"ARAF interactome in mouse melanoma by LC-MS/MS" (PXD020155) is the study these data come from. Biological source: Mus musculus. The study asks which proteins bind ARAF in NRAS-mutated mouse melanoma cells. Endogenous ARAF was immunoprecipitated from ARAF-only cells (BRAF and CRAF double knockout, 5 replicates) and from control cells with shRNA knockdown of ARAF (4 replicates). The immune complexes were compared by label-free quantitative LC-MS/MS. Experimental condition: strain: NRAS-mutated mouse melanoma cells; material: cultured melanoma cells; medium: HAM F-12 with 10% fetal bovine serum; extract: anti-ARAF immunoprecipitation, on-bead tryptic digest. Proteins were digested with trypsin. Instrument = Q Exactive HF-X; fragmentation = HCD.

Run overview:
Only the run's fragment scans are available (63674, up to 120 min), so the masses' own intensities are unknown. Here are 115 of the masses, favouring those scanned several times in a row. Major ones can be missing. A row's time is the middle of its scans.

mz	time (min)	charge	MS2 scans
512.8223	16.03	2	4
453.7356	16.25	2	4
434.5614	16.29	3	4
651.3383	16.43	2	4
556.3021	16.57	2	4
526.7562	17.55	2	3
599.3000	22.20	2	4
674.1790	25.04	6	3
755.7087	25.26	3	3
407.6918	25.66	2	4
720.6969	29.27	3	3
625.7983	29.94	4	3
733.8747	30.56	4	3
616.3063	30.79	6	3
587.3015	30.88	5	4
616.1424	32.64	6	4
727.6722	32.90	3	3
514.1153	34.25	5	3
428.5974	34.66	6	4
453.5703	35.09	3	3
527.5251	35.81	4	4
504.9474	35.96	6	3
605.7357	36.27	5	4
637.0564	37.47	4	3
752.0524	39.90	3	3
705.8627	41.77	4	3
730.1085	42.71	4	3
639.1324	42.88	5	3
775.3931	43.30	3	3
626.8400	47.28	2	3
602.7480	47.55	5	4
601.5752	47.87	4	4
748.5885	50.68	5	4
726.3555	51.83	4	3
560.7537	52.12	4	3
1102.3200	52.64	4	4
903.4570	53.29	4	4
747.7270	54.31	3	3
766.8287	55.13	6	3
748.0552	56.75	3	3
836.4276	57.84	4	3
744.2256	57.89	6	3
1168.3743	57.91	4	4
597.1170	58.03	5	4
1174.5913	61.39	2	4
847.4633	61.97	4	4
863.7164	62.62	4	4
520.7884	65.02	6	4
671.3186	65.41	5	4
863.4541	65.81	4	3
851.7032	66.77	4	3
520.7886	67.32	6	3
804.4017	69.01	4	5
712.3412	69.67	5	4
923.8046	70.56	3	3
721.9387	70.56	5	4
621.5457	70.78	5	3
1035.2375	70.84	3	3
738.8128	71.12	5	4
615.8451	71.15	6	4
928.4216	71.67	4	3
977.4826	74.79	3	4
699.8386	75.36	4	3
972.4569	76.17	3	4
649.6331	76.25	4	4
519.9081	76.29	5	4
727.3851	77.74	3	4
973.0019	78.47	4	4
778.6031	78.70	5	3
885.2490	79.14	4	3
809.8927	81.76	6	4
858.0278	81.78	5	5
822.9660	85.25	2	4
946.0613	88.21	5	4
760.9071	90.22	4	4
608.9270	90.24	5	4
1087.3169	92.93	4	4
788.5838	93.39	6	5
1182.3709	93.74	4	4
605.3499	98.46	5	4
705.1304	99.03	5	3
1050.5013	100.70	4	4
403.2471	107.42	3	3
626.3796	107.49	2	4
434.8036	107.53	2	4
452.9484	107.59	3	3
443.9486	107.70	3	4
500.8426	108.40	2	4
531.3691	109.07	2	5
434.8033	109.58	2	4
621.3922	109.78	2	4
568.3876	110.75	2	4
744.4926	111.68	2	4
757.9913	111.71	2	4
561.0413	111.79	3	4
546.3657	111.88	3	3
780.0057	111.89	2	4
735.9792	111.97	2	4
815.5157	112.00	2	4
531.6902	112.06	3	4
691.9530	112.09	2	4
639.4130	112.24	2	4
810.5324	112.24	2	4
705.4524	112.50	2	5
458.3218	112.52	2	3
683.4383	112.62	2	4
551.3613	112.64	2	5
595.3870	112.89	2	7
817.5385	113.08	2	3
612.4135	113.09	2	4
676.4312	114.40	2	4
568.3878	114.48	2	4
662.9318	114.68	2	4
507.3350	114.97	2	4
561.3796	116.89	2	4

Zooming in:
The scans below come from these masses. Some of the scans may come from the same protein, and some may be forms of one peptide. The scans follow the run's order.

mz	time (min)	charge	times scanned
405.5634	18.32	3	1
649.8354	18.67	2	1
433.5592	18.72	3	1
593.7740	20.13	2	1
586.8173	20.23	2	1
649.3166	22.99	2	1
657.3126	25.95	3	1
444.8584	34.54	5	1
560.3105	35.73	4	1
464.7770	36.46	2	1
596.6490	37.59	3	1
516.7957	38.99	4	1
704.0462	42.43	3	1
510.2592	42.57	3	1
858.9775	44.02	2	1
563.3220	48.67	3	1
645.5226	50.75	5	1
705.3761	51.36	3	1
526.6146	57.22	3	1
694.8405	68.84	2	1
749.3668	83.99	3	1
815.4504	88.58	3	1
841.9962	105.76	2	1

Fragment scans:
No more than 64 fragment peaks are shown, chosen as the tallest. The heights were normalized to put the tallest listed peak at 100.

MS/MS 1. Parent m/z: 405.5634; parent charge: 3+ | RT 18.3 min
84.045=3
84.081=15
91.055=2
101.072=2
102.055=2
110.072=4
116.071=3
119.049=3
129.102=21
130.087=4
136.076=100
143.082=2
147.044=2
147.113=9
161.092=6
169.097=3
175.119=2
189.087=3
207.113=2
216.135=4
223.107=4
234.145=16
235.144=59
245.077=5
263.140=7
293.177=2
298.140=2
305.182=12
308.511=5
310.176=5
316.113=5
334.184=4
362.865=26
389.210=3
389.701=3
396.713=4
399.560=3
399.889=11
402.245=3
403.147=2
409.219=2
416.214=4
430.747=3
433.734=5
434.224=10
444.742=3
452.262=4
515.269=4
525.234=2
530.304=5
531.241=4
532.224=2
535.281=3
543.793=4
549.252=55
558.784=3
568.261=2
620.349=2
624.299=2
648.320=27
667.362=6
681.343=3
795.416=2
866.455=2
Fragment ions: 147.11 (y1 +K) | 310.18 (y2 +Y) | 129.10 (y1-H2O) | 130.09 (y1-NH3) | 444.74 (b7-NH3²⁺) | 399.56 (parent-H2O³⁺) | 399.89 (parent-NH3³⁺) | 84.05 (immonium E-H2O) | 84.08 (immonium K-NH3) | 102.06 (immonium E) | 136.08 (immonium Y)
Possible peptides:
1. (+42.01)-ARPRPREYK [probable]
Further peaks fit a co-eluting peptide: TSYAQHQQVR (3+), giving 175.12 (y1) | 189.09 (b2) | 402.25 (y3) | 530.30 (y4) | 667.36 (y5) | 866.46 (y7)

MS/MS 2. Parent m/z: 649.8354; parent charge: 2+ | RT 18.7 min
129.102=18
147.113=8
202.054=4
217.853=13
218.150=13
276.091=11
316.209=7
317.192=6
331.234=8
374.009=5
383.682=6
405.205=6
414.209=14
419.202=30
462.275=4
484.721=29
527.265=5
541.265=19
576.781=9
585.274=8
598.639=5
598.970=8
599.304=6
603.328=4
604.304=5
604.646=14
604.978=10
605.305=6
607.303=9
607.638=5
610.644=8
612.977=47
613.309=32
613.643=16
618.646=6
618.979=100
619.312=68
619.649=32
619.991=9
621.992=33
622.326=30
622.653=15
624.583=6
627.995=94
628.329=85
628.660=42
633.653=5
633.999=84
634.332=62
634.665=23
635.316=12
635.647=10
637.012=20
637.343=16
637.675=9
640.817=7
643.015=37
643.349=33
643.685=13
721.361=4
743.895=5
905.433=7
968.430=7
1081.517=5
Fragment ions: 147.11 (y1 +K) | 218.15 (y2 +A) | 331.23 (y3 +L) | 462.28 (y4 +M) | 383.68 (b7²⁺) | 419.20 (b8²⁺ +A) | 968.43 (b9 +M) | 484.72 (b9²⁺) | 1081.52 (b10 +L) | 541.27 (b10²⁺) | 576.78 (b11²⁺ +A) | 129.10 (y1-H2O)
Possible peptides:
1. GGQTREHAMLAK [probable]

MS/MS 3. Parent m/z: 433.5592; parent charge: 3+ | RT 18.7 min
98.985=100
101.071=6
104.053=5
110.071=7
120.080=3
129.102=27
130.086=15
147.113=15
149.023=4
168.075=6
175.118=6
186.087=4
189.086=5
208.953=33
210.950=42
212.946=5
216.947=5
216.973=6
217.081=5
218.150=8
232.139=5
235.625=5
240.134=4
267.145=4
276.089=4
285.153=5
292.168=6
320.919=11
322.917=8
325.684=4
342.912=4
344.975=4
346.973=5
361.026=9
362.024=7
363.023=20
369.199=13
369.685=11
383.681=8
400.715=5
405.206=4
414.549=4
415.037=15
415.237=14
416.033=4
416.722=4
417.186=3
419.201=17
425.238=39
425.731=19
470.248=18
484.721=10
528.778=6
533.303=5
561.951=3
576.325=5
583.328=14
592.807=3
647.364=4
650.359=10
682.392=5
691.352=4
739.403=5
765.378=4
Same neutral mass as scan 2, at another charge and at about the same time. Recurring here: that scan's b7²⁺, b8²⁺, b9²⁺, y1 and y2.
Fragment ions: 147.11 (y1 +K) | 218.15 (y2 +A) | 533.30 (y5 +AML) | 528.78 (y9²⁺) | 592.81 (y10²⁺ +Q) | 414.55 (y11³⁺ +G) | 383.68 (b7²⁺) | 419.20 (b8²⁺ +A) | 484.72 (b9²⁺ +M) | 129.10 (y1-H2O) | 130.09 (y1-NH3) | 101.07 (immonium Q) | 104.05 (immonium M) | 110.07 (immonium H)
Possible peptides:
1. GGQTREHAMLAK [probable]
Further peaks fit a co-eluting peptide: QGVLTHGR (2+), giving 175.12 (y1) | 186.09 (b2) | 232.14 (y2) | 285.15 (b3) | 369.20 (y3) | 470.25 (y4) | 583.33 (y5)

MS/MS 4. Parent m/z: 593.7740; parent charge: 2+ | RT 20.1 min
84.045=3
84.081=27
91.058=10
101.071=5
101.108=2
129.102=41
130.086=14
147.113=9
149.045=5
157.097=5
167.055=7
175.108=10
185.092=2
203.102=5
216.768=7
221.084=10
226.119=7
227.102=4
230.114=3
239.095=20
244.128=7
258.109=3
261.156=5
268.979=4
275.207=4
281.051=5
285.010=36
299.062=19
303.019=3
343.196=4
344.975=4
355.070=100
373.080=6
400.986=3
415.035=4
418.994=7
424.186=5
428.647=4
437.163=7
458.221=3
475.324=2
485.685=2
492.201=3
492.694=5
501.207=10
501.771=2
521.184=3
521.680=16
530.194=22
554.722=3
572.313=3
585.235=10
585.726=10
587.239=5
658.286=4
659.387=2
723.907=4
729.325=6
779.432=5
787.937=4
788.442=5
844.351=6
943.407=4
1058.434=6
Fragment ions: 147.11 (y1 +K) | 261.16 (y2 +N) | 729.33 (y6) | 844.35 (y7 +D) | 943.41 (y8 +V) | 1058.43 (y9 +D) | 244.13 (b2 +KD) | 343.20 (b3 +V) | 458.22 (b4 +D) | 129.10 (y1-H2O) | 130.09 (y1-NH3) | 226.12 (b2-H2O) | 227.10 (b2-NH3) | 101.11 (a1) | 84.08 (immonium K-NH3)
Possible peptides:
1. KDVDSAYM(+15.99)NK [probable]

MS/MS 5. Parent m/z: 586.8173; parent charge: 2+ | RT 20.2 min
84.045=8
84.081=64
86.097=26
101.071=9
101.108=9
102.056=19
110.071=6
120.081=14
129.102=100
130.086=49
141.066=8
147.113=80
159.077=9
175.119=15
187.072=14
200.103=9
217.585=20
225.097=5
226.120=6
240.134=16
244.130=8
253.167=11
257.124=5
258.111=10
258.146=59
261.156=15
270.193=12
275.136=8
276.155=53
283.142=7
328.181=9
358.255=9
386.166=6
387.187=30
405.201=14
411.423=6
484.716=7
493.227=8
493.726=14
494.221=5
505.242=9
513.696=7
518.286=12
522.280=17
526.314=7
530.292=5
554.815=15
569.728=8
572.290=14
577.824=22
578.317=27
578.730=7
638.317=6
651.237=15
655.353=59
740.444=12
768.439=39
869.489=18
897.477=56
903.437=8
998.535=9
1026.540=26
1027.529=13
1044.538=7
Fragment ions: 147.11 (y1 +K) | 276.16 (y2 +E) | 405.20 (y3 +E) | 518.29 (y4 +I) | 903.44 (y7 +QQE) | 270.19 (b2 +IR) | 526.31 (b4 +QQ) | 655.35 (b5 +E) | 328.18 (b5²⁺) | 768.44 (b6 +I) | 897.48 (b7 +E) | 1026.54 (b8 +E) | 129.10 (y1-H2O) | 130.09 (y1-NH3) | 258.15 (y2-H2O) | 387.19 (y3-H2O) | 253.17 (b2-NH3) | 638.32 (b5-NH3) | 505.24 (b8-NH3²⁺) | 740.44 (a6) | 869.49 (a7) | 998.54 (a8) | 257.12 (int QQ) | 258.11 (int QE) | 386.17 (int QQE) | 84.05 (immonium E-H2O) | 84.08 (immonium K-NH3) | 86.10 (immonium L/I) | 101.07 (immonium Q) | 101.11 (immonium K) | 102.06 (immonium E)
Possible peptides:
1. IRQQEIEEK [confident]

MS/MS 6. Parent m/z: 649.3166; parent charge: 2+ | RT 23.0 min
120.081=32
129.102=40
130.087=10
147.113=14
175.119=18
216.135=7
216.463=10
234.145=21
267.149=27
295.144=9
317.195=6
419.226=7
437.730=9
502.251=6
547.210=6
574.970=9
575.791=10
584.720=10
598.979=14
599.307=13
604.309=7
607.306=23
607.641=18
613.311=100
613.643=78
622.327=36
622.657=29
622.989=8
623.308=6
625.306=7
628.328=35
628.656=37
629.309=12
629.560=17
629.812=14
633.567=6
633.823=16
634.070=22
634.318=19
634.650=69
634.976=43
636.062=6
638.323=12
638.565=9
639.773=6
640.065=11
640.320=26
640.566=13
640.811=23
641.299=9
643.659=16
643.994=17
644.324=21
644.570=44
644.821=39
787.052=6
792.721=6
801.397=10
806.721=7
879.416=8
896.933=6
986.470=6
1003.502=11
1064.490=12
Fragment ions: 147.11 (y1 +K) | 234.15 (y2 +S) | 419.23 (y4 +GQ) | 604.31 (y6 +AN) | 437.73 (y8²⁺ +NR) | 1003.50 (y9 +E) | 502.25 (y9²⁺) | 575.79 (y10²⁺ +F) | 295.14 (b2 +FF) | 879.42 (b7) | 1064.49 (b9 +GQ) | 129.10 (y1-H2O) | 130.09 (y1-NH3) | 216.14 (y2-H2O) | 986.47 (y9-NH3) | 267.15 (a2) | 640.32 (parent-H2O²⁺) | 640.81 (parent-NH3²⁺) | 120.08 (immonium F)
Possible peptides:
1. FFENRANGQSK [confident]

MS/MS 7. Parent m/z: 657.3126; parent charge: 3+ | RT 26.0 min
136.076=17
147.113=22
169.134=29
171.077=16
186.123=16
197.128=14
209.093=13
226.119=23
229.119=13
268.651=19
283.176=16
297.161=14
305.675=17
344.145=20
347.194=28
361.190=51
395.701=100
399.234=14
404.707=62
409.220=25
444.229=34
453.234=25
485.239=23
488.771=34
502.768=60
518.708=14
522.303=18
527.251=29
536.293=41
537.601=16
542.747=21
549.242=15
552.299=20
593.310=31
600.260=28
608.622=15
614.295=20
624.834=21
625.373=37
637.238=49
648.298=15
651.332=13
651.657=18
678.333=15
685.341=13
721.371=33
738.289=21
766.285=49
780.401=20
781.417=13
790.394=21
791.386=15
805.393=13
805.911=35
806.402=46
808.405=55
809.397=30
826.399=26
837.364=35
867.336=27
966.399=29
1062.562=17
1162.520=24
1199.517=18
Fragment ions: 147.11 (y1 +K) | 766.29 (y4 +PC(+305.07)N) | 867.34 (y5 +T) | 966.40 (y6 +V) | 1162.52 (y8 +PV) | 399.23 (b3 +REL) | 536.29 (b4 +H) | 268.65 (b4²⁺) | 593.31 (b5 +G) | 297.16 (b5²⁺) | 721.37 (b6 +Q) | 361.19 (b6²⁺) | 808.41 (b7 +S) | 404.71 (b7²⁺) | 453.23 (b8²⁺ +P) | 502.77 (b9²⁺ +V) | 552.30 (b10²⁺ +V) | 790.39 (b7-H2O) | 791.39 (b7-NH3) | 395.70 (b7-H2O²⁺) | 444.23 (b8-H2O²⁺) | 169.13 (int PV-CO) | 197.13 (int PV)
Possible peptides:
1. RELHGQSPVVTPC(+305.07)NK [probable]

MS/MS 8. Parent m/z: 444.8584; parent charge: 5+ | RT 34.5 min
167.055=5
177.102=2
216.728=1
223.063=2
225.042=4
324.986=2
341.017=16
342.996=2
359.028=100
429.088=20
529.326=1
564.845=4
Fragment ions: nothing assigned
Possible peptides:
1. RISHEVSPVKPIAVREFQK [possible]

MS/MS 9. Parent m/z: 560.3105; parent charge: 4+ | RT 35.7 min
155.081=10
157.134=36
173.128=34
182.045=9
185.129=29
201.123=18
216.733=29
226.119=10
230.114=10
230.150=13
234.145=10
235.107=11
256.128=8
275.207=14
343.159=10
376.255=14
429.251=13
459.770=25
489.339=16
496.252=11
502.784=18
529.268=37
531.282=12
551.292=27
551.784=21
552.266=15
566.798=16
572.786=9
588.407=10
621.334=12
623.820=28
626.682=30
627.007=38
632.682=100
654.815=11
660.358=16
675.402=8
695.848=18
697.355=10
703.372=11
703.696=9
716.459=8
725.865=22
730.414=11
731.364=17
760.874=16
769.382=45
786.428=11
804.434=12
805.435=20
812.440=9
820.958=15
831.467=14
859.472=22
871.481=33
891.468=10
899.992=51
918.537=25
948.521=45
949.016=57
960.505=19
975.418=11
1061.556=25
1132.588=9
Fragment ions: 275.21 (y2 +KK) | 376.26 (y3 +T) | 489.34 (y4 +L) | 588.41 (y5 +V) | 820.96 (y15²⁺) | 871.48 (y16²⁺ +T) | 899.99 (y17²⁺ +G) | 948.52 (y18²⁺ +P) | 632.68 (y18³⁺) | 185.13 (b2 +IA) | 812.44 (y15-NH3²⁺) | 157.13 (a2) | 230.11 (int AGT) | 256.13 (int GTP) | 949.02 (y18²⁺ 13C)
Possible peptides:
1. IAGTPGTGGRLSPENNQVLTKK [probable]

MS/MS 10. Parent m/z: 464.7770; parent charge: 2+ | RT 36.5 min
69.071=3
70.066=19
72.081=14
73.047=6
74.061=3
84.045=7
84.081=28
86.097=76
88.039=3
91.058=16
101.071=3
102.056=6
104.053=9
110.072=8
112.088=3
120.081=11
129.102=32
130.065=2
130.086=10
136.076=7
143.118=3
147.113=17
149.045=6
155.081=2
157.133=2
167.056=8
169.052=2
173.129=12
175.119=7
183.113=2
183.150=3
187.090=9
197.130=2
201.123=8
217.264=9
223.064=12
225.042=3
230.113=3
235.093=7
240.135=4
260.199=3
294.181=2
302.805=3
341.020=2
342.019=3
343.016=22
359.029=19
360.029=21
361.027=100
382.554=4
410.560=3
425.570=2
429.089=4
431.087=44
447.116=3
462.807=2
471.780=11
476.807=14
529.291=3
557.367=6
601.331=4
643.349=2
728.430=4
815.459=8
Fragment ions: 147.11 (y1 +K) | 260.20 (y2 +I) | 557.37 (y5 +PSL) | 728.43 (y7 +GN) | 815.46 (y8 +S) | 201.12 (b2 +IS) | 129.10 (y1-H2O) | 130.09 (y1-NH3) | 183.11 (b2-H2O) | 240.14 (b3-H2O) | 173.13 (a2) | 70.07 (immonium P) | 84.08 (immonium K-NH3) | 86.10 (immonium L/I)
Possible peptides:
1. ISGNPSLIK [likely]

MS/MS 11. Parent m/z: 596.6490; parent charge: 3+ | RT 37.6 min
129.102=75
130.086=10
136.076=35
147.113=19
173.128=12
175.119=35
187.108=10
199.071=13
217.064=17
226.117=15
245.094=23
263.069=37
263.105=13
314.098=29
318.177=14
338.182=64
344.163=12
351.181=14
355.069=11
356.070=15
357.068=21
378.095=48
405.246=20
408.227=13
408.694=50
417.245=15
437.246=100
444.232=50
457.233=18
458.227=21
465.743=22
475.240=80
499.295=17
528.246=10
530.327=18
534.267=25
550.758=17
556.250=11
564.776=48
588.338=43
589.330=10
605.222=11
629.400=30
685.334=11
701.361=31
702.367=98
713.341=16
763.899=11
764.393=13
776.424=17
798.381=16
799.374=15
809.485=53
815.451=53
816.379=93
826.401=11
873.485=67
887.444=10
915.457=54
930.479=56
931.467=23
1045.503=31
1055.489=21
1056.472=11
Fragment ions: 147.11 (y1 +K) | 318.18 (y3 +GN) | 417.25 (y4 +V) | 530.33 (y5 +L) | 629.40 (y6 +V) | 776.42 (y7 +M(+15.99)) | 873.49 (y8 +P) | 437.25 (y8²⁺) | 499.30 (b4) | 701.36 (b6 +SD) | 351.18 (b6²⁺) | 816.38 (b7 +D) | 408.69 (b7²⁺) | 915.46 (b8 +V) | 458.23 (b8²⁺) | 764.39 (b14²⁺) | 129.10 (y1-H2O) | 130.09 (y1-NH3) | 809.49 (y8-CH4SO) | 405.25 (y8-CH4SO²⁺) | 798.38 (b7-H2O) | 344.16 (int VPM(+15.99))
Possible peptides:
1. RVKDSDDVPM(+15.99)VLVGNK [confident]
Further peaks fit a co-eluting peptide: M(+15.99)DDLNLHYR (2+), giving 175.12 (y1) | 263.07 (b2) | 338.18 (y2) | 378.10 (b3) | 475.24 (y3) | 605.22 (b5) | 702.37 (y5) | 815.45 (y6) | 930.48 (y7) | 1045.50 (y8)

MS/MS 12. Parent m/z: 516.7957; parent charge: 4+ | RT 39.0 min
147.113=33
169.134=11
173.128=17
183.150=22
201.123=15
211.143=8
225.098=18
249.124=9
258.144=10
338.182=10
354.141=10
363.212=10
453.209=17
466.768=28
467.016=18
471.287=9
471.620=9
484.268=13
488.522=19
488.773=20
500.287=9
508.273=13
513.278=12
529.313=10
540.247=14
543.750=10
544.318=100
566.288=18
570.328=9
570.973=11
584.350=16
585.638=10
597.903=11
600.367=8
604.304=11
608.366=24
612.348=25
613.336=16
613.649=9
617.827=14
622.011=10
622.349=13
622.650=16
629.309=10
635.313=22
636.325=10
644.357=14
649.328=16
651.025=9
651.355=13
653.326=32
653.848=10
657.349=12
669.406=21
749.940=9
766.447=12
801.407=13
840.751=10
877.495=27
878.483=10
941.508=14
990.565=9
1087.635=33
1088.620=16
Fragment ions: 147.11 (y1 +K) | 877.50 (y7) | 990.57 (y8 +I) | 1087.64 (y9 +P) | 544.32 (y9²⁺) | 363.21 (y9³⁺) | 608.37 (y10²⁺ +K) | 471.29 (y12³⁺ +PV) | 749.94 (y13²⁺ +S) | 500.29 (y13³⁺) | 622.01 (y16³⁺ +HEV) | 466.77 (y16⁴⁺) | 651.03 (y17³⁺ +S) | 488.52 (y17⁴⁺) | 201.12 (b2 +IS) | 338.18 (b3 +H) | 566.29 (b5 +EV) | 653.33 (b6 +S) | 258.14 (y2-NH3) | 635.31 (b6-H2O) | 173.13 (a2) | 354.14 (int SHE) | 453.21 (int SHEV) | 467.02 (y16⁴⁺ 13C) | 471.62 (y12³⁺ 13C) | 488.77 (y17⁴⁺ 13C) | 622.35 (y16³⁺ 13C) | 651.36 (y17³⁺ 13C)
Possible peptides:
1. ISHEVSPVKPIAVREFQK [confident]

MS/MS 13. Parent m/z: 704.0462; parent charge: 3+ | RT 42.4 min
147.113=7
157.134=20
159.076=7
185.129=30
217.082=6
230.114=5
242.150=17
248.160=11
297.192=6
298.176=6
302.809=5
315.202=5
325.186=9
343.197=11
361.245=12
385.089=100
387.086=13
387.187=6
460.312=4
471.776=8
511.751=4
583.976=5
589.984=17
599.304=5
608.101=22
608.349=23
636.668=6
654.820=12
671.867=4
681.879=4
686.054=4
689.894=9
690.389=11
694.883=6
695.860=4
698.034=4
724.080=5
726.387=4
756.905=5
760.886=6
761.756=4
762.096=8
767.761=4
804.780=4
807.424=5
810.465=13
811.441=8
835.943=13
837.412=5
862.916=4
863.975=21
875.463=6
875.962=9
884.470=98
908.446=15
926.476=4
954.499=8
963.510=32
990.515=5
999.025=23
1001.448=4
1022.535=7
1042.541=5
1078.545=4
Relative to scan 9, this peptide measures about 128.10 Da lighter. Recurring here: that scan's b2. Moved by the same mass, divided by the ion's charge: that scan's y2 to 147.11 (y1 here), y3 to 248.16 (y2 here), y4 to 361.25 (y3 here), y5 to 460.31 (y4 here), y15²⁺ to 756.91 (y14²⁺ here).
Fragment ions: 147.11 (y1 +K) | 248.16 (y2 +T) | 361.25 (y3 +L) | 460.31 (y4 +V) | 1042.54 (y9) | 756.91 (y14²⁺) | 807.42 (y15²⁺ +T) | 835.94 (y16²⁺ +G) | 884.47 (y17²⁺ +P) | 963.51 (y19²⁺ +GT) | 999.03 (y20²⁺ +A) | 185.13 (b2 +IA) | 242.15 (b3 +G) | 343.20 (b4 +T) | 875.96 (y17-NH3²⁺) | 926.48 (y18-NH3²⁺) | 954.50 (y19-H2O²⁺) | 990.52 (y20-NH3²⁺) | 325.19 (b4-H2O) | 695.86 (b15-H2O²⁺) | 157.13 (a2) | 315.20 (a4) | 698.03 (parent-H2O³⁺) | 159.08 (int GT) | 230.11 (int AGT) | 298.18 (int LSP)
Possible peptides:
1. IAGTPGTGGRLSPENNQVLTK [confident]

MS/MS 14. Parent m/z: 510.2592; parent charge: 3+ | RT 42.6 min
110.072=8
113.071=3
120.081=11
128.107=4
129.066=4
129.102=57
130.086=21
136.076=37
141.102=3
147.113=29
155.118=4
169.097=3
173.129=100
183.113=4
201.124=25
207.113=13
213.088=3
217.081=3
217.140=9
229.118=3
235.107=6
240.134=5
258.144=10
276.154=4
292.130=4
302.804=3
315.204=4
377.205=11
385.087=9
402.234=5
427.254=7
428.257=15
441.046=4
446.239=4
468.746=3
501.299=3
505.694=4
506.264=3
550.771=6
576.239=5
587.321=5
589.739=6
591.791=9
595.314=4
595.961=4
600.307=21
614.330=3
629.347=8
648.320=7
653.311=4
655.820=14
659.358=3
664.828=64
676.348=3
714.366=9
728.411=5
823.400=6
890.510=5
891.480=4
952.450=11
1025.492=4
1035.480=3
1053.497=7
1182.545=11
Fragment ions: 147.11 (y1 +K) | 276.15 (y2 +E) | 377.21 (y3 +T) | 653.31 (y5 +FE) | 550.77 (y9²⁺) | 600.31 (y10²⁺ +V) | 664.83 (y11²⁺ +E) | 714.37 (y12²⁺ +V) | 201.12 (b2 +TV) | 129.10 (y1-H2O) | 130.09 (y1-NH3) | 258.14 (y2-H2O) | 1025.49 (y8-H2O) | 591.79 (y10-NH3²⁺) | 655.82 (y11-H2O²⁺) | 183.11 (b2-H2O) | 173.13 (a2) | 207.11 (int AY-CO) | 229.12 (int VE) | 235.11 (int AY) | 120.08 (immonium F) | 136.08 (immonium Y)
Possible peptides:
1. TVEVGRAYFETEK [confident]

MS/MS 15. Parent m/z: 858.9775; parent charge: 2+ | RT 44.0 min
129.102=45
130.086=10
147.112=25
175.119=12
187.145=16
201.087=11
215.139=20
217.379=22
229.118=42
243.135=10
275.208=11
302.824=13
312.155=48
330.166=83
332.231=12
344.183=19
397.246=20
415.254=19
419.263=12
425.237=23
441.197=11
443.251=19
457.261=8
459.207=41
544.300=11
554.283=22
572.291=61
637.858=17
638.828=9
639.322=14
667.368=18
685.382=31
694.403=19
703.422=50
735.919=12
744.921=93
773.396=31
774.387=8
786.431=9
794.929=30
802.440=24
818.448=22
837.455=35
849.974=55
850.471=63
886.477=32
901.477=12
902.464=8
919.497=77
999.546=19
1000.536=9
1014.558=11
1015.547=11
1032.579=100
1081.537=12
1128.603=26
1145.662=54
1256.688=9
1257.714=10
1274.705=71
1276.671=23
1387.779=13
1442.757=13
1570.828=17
Fragment ions: 147.11 (y1 +K) | 275.21 (y2 +K) | 332.23 (y3 +G) | 419.26 (y4 +S) | 703.42 (y6 +RQ) | 818.45 (y7 +D) | 919.50 (y8 +T) | 1032.58 (y9 +I) | 1145.66 (y10 +I) | 1274.71 (y11 +E) | 637.86 (y11²⁺) | 1387.78 (y12 +I) | 694.40 (y12²⁺) | 744.92 (y13²⁺ +T) | 802.44 (y14²⁺ +D) | 229.12 (b2 +ID) | 330.17 (b3 +T) | 443.25 (b4 +I) | 572.29 (b5 +E) | 685.38 (b6 +I) | 1442.76 (b13) | 1570.83 (b14 +K) | 129.10 (y1-H2O) | 130.09 (y1-NH3) | 901.48 (y8-H2O) | 902.46 (y8-NH3) | 1014.56 (y9-H2O) | 1015.55 (y9-NH3) | 1256.69 (y11-H2O) | 735.92 (y13-H2O²⁺) | 312.16 (b3-H2O) | 425.24 (b4-H2O) | 554.28 (b5-H2O) | 667.37 (b6-H2O) | 415.25 (a4) | 544.30 (a5) | 849.97 (parent-H2O²⁺) | 850.47 (parent-NH3²⁺) | 187.15 (int TI-CO) | 215.14 (int TI) | 243.14 (int IE) | 344.18 (int TIE) | 459.21 (int DTIE)
Possible peptides:
1. IDTIEIITDRQSGKK [confident]

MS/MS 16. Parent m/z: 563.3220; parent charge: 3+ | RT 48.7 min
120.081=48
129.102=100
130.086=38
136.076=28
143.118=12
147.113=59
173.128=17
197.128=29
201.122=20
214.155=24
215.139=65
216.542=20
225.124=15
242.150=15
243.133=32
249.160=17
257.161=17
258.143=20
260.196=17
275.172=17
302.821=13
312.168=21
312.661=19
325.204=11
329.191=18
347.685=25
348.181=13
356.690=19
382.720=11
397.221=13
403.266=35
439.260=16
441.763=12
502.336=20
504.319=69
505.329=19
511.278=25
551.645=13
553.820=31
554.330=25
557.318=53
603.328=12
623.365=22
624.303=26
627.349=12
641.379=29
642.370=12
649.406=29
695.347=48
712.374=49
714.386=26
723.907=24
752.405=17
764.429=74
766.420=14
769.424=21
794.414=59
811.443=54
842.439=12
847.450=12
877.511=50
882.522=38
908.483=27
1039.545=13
Fragment ions: 147.11 (y1 +K) | 275.17 (y2 +Q) | 403.27 (y3 +K) | 502.34 (y4 +V) | 649.41 (y5 +F) | 325.20 (y5²⁺) | 764.43 (y6 +D) | 382.72 (y6²⁺) | 877.51 (y7 +L) | 439.26 (y7²⁺) | 723.91 (y12²⁺) | 242.15 (b2 +QI) | 712.37 (b6) | 356.69 (b6²⁺) | 811.44 (b7 +V) | 1039.55 (b9 +LD) | 129.10 (y1-H2O) | 130.09 (y1-NH3) | 257.16 (y2-H2O) | 258.14 (y2-NH3) | 225.12 (b2-NH3) | 624.30 (b5-NH3) | 312.17 (b5-H2O²⁺) | 312.66 (b5-NH3²⁺) | 695.35 (b6-NH3) | 347.69 (b6-H2O²⁺) | 348.18 (b6-NH3²⁺) | 794.41 (b7-NH3) | 397.22 (b7-H2O²⁺) | 511.28 (b9-H2O²⁺) | 214.16 (a2) | 557.32 (parent-H2O³⁺) | 120.08 (immonium F)
Possible peptides:
1. QIQRDAVLDFVKQK [confident]

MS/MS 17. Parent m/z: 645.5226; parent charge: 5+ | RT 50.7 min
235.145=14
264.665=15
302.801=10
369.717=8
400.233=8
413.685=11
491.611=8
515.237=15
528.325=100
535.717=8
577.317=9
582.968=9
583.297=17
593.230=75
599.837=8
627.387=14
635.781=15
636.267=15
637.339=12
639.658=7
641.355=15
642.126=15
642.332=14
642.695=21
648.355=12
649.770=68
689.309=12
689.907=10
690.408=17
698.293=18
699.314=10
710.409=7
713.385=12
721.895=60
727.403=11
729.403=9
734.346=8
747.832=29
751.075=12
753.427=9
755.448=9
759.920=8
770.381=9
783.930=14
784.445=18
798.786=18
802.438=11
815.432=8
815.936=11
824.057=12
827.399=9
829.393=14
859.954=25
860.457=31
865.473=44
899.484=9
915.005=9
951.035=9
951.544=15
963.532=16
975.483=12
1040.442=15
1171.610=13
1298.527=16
Fragment ions: 528.33 (y4) | 264.67 (y4²⁺) | 627.39 (y5 +V) | 755.45 (y6 +Q) | 727.40 (y13²⁺) | 783.93 (y14²⁺ +L) | 865.47 (y15²⁺ +Y) | 577.32 (y15³⁺) | 915.01 (y16²⁺ +V) | 963.53 (y17²⁺ +P) | 642.70 (y17³⁺) | 515.24 (b4) | 689.31 (b6 +SS) | 413.69 (b7²⁺ +H) | 535.72 (b9²⁺ +ED) | 593.23 (b10²⁺ +D) | 1298.53 (b11 +L) | 649.77 (b11²⁺) | 698.29 (b12²⁺ +P) | 747.83 (b13²⁺ +V) | 369.72 (y6-NH3²⁺) | 642.13 (parent-NH3⁵⁺) | 642.33 (parent-NH3⁵⁺ 13C)
Possible peptides:
1. RGWDSSHEDDLPVYLARPGTTDQVPRQK [probable]

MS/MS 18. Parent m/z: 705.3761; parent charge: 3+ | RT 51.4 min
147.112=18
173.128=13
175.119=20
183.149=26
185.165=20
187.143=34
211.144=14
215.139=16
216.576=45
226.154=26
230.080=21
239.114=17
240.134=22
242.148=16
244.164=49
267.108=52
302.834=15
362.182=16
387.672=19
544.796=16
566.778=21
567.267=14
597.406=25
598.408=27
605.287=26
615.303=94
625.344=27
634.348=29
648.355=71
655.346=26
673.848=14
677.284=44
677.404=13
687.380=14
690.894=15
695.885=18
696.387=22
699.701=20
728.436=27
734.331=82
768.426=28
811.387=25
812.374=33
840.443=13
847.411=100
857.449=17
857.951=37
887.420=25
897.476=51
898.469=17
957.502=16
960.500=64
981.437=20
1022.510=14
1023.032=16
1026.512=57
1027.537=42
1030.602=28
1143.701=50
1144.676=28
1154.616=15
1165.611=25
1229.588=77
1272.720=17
Against scan 5, this peptide measures about 941.49 Da heavier. The peaks in common include that scan's b5, b6 and b7.
Fragment ions: 175.12 (y1 +R) | 605.29 (y5) | 734.33 (y6 +E) | 847.41 (y7 +I) | 960.50 (y8 +L) | 544.80 (y9²⁺ +K) | 673.85 (y11²⁺ +EE) | 655.35 (b5) | 768.43 (b6 +I) | 897.48 (b7 +E) | 1026.51 (b8 +E) | 1154.62 (b9 +K) | 634.35 (b10²⁺ +L) | 690.89 (b11²⁺ +I) | 625.34 (b10-H2O²⁺) | 699.70 (parent-NH3³⁺)
Possible peptides:
1. IRQQEIEEKLIEEETAR [confident]

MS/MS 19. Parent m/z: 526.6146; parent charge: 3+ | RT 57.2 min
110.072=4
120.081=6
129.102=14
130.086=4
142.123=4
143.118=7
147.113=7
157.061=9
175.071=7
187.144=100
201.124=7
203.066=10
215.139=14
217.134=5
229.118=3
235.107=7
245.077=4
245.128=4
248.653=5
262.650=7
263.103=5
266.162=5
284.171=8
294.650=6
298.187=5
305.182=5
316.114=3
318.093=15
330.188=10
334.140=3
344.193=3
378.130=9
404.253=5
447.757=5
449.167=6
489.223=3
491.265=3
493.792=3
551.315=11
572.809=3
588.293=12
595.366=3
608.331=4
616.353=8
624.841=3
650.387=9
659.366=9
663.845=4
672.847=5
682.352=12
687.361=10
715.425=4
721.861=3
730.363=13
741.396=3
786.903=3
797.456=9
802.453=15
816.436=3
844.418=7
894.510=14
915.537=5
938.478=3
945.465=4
Fragment ions: 147.11 (y1 +K) | 616.35 (y6) | 715.43 (y7 +V) | 802.45 (y8 +S) | 915.54 (y9 +L) | 493.79 (y10²⁺ +A) | 624.84 (y12²⁺ +FD) | 682.35 (y13²⁺ +D) | 215.14 (b2 +TL) | 129.10 (y1-H2O) | 130.09 (y1-NH3) | 201.12 (y2-NH3) | 187.14 (a2) | 334.14 (int FDA) | 378.13 (int DFD) | 449.17 (int DFDA) | 120.08 (immonium F)
Possible peptides:
1. TLDFDALSVGQRGAK [confident]

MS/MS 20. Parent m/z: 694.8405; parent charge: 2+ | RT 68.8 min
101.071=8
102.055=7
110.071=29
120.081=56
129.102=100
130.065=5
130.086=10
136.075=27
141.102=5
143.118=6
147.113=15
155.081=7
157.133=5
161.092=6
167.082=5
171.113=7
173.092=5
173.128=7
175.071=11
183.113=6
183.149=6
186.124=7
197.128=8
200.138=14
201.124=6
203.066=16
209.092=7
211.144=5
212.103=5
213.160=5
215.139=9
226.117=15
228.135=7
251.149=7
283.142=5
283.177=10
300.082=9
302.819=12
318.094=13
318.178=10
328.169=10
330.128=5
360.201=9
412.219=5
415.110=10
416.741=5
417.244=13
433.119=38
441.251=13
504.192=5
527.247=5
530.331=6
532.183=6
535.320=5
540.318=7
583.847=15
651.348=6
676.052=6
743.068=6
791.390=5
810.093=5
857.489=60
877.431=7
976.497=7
Relative to scan 11, the neutral mass is about 399.26 Da lighter. The peaks in common include that scan's y1, y3, y4 and y5.
Fragment ions: 147.11 (y1 +K) | 318.18 (y3 +GN) | 417.24 (y4 +V) | 530.33 (y5 +L) | 857.49 (y8 +PMV) | 203.07 (b2 +DS) | 318.09 (b3 +D) | 433.12 (b4 +D) | 532.18 (b5 +V) | 129.10 (y1-H2O) | 130.09 (y1-NH3) | 300.08 (b3-H2O) | 415.11 (b4-H2O) | 175.07 (a2) | 504.19 (a5) | 328.17 (int VPM) | 330.13 (int DDV) | 441.25 (int PMVL) | 540.32 (int PMVLV)
Possible peptides:
1. DSDDVPMVLVGNK [confident]

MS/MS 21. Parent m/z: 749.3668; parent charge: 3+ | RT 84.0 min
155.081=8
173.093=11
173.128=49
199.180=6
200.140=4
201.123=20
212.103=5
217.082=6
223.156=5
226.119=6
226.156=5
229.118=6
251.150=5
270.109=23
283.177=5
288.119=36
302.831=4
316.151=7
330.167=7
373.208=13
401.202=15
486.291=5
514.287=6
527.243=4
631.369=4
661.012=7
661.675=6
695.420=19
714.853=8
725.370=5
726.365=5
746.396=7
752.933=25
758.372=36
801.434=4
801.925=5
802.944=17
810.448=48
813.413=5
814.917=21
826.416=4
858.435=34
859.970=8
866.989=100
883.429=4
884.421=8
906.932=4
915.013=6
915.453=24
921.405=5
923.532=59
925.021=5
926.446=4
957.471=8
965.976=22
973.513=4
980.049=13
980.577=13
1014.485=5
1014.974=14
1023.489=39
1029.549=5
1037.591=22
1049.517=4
Fragment ions: 714.85 (y11²⁺) | 758.37 (y12²⁺ +S) | 814.92 (y13²⁺ +L) | 858.44 (y14²⁺ +S) | 915.45 (y15²⁺ +N) | 965.98 (y16²⁺ +T) | 1023.49 (y17²⁺ +D) | 201.12 (b2 +SL) | 316.15 (b3 +D) | 1049.52 (y8-NH3) | 906.93 (y15-NH3²⁺) | 957.47 (y16-NH3²⁺) | 1014.49 (y17-H2O²⁺) | 1014.97 (y17-NH3²⁺) | 173.13 (a2) | 330.17 (int LDT)
Possible peptides:
1. SLDTNSLSSQFMAYIEQRR [probable]

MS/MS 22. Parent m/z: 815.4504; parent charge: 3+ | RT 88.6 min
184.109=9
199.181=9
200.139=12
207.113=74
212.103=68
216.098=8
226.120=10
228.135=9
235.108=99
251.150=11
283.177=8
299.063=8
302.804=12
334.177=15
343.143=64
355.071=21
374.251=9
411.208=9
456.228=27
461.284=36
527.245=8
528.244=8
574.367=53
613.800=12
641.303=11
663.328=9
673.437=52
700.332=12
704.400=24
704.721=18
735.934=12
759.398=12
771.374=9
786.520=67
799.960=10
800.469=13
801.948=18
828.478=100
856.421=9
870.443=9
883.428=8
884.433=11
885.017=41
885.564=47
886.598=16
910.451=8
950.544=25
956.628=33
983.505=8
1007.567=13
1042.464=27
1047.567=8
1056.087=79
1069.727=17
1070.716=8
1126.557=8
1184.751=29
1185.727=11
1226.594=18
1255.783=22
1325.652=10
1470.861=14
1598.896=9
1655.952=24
Fragment ions: 374.25 (y3 +ARK) | 461.28 (y4 +S) | 574.37 (y5 +I) | 673.44 (y6 +V) | 786.52 (y7 +L) | 956.63 (y9 +AV) | 1184.75 (y11 +DL) | 1255.78 (y12 +A) | 1470.86 (y14 +SQ) | 735.93 (y14²⁺) | 799.96 (y16²⁺ +GA) | 1655.95 (y17 +G) | 828.48 (y17²⁺) | 885.02 (y18²⁺ +I) | 950.54 (y19²⁺ +M) | 1007.57 (y20²⁺ +N) | 1056.09 (y21²⁺ +P) | 235.11 (b2 +SF) | 334.18 (b3 +V) | 1047.57 (y21-NH3²⁺) | 528.24 (b5-NH3) | 207.11 (a2) | 184.11 (int PN-CO) | 212.10 (int PN) | 216.10 (int SQ) | 228.14 (int IGG) | 343.14 (int PNM) | 456.23 (int PNMI) | 800.47 (y16²⁺ 13C)
Possible peptides:
1. SFVPNMIGGASQADLAVLVISARK [confident]

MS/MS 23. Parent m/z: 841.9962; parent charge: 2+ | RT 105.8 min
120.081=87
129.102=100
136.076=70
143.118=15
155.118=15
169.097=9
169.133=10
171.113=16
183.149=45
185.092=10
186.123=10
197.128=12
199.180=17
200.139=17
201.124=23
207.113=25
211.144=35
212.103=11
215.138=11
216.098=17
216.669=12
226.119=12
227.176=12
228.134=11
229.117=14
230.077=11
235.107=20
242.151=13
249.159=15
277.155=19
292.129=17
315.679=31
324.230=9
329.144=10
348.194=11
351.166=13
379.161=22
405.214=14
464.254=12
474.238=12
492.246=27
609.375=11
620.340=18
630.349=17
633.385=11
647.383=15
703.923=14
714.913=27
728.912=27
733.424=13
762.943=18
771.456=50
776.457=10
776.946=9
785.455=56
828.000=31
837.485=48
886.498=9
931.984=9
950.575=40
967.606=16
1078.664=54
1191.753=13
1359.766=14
Fragment ions: 950.58 (y8) | 1078.66 (y9 +K) | 1191.75 (y10 +L) | 785.46 (y13²⁺ +NYT) | 228.13 (b2 +LN) | 492.25 (b4 +YT) | 733.42 (b6 +LK) | 776.46 (y13-H2O²⁺) | 776.95 (y13-NH3²⁺) | 474.24 (b4-H2O) | 200.14 (a2) | 464.25 (a4) | 379.16 (int NYT) | 136.08 (immonium Y)
Possible peptides:
1. LNYTLKGNHRVVLR [possible]

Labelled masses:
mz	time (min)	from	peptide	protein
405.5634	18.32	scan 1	(+42.01)-ARPRPREYK	Hdgfl3
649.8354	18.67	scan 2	GGQTREHAMLAK	Gspt1 (or a close relative)
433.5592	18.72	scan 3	GGQTREHAMLAK	Gspt1 (or a close relative)
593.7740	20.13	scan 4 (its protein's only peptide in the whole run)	KDVDSAYM(+15.99)NK	Krt75 (or a close relative), a contaminant (rests on one peptide)
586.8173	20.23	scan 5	IRQQEIEEK	Arglu1
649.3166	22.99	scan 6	FFENRANGQSK	Cpsf6
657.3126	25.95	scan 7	RELHGQSPVVTPC(+305.07)NK	Cpsf6
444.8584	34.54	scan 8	RISHEVSPVKPIAVREFQK (uncertain)	Lrch3, if the peptide is right
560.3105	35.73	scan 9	IAGTPGTGGRLSPENNQVLTKK	Taf12
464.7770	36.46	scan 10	ISGNPSLIK (uncertain)	Foxp1, if the peptide is right
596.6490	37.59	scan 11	RVKDSDDVPM(+15.99)VLVGNK	Nras (or a close relative)
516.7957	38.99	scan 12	ISHEVSPVKPIAVREFQK	Lrch3
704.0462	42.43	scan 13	IAGTPGTGGRLSPENNQVLTK	Taf12
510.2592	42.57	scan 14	TVEVGRAYFETEK	Gspt1 (or a close relative)
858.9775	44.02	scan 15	IDTIEIITDRQSGKK	Hnrnpa2b1
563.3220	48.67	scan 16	QIQRDAVLDFVKQK	Lrch3
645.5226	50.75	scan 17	RGWDSSHEDDLPVYLARPGTTDQVPRQK	Dpysl3
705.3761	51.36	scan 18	IRQQEIEEKLIEEETAR	Arglu1
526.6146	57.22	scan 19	TLDFDALSVGQRGAK	Dpysl3
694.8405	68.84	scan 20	DSDDVPMVLVGNK	Nras (or a close relative)
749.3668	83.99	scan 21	SLDTNSLSSQFMAYIEQRR	Lrch3
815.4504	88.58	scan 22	SFVPNMIGGASQADLAVLVISARK	Gspt1 (or a close relative)
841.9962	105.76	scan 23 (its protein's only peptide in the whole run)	LNYTLKGNHRVVLR (uncertain)	Anpep, if the peptide is right (rests on one peptide)

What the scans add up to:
- Scans 2, 3, 14 and 22: 3 peptides of Eukaryotic peptide chain release factor GTP-binding subunit ERF3A (Gspt1, Q8R050). These scans cover residues 276-288, 301-324 and 334-345 of its 636 residues. Each could also come from a close relative.
- Scans 5 and 18: 2 peptides of Arginine and glutamate-rich protein 1 (Arglu1, Q3UL36). These scans cover residues 114-130 of its 271 residues.
- Scans 6 and 7: 2 peptides of Cleavage and polyadenylation specificity factor subunit 6 (Cpsf6, Q6NVF9). These scans cover residues 114-124 and 147-161 of its 551 residues.
- Scans 9 and 13: 2 peptides of Transcription initiation factor TFIID subunit 12 (Taf12, Q8VE65). These scans cover residues 40-61 of its 161 residues.
- Scans 11 and 20: 2 peptides of GTPase NRas (Nras, P08556). These scans cover residues 102-117 of its 189 residues. Each could also come from a close relative.
- Scans 12, 16 and 21: 3 peptides of DISP complex protein LRCH3 (Lrch3, Q8BVU0). These scans cover residues 395-431 and 499-512 of its 778 residues. Scan 8 may belong here too.
- Scans 17 and 19: 2 peptides of Dihydropyrimidinase-like 3 (Dpysl3, E9PWE8). These scans cover residues 6-33 and 49-63 of its 683 residues.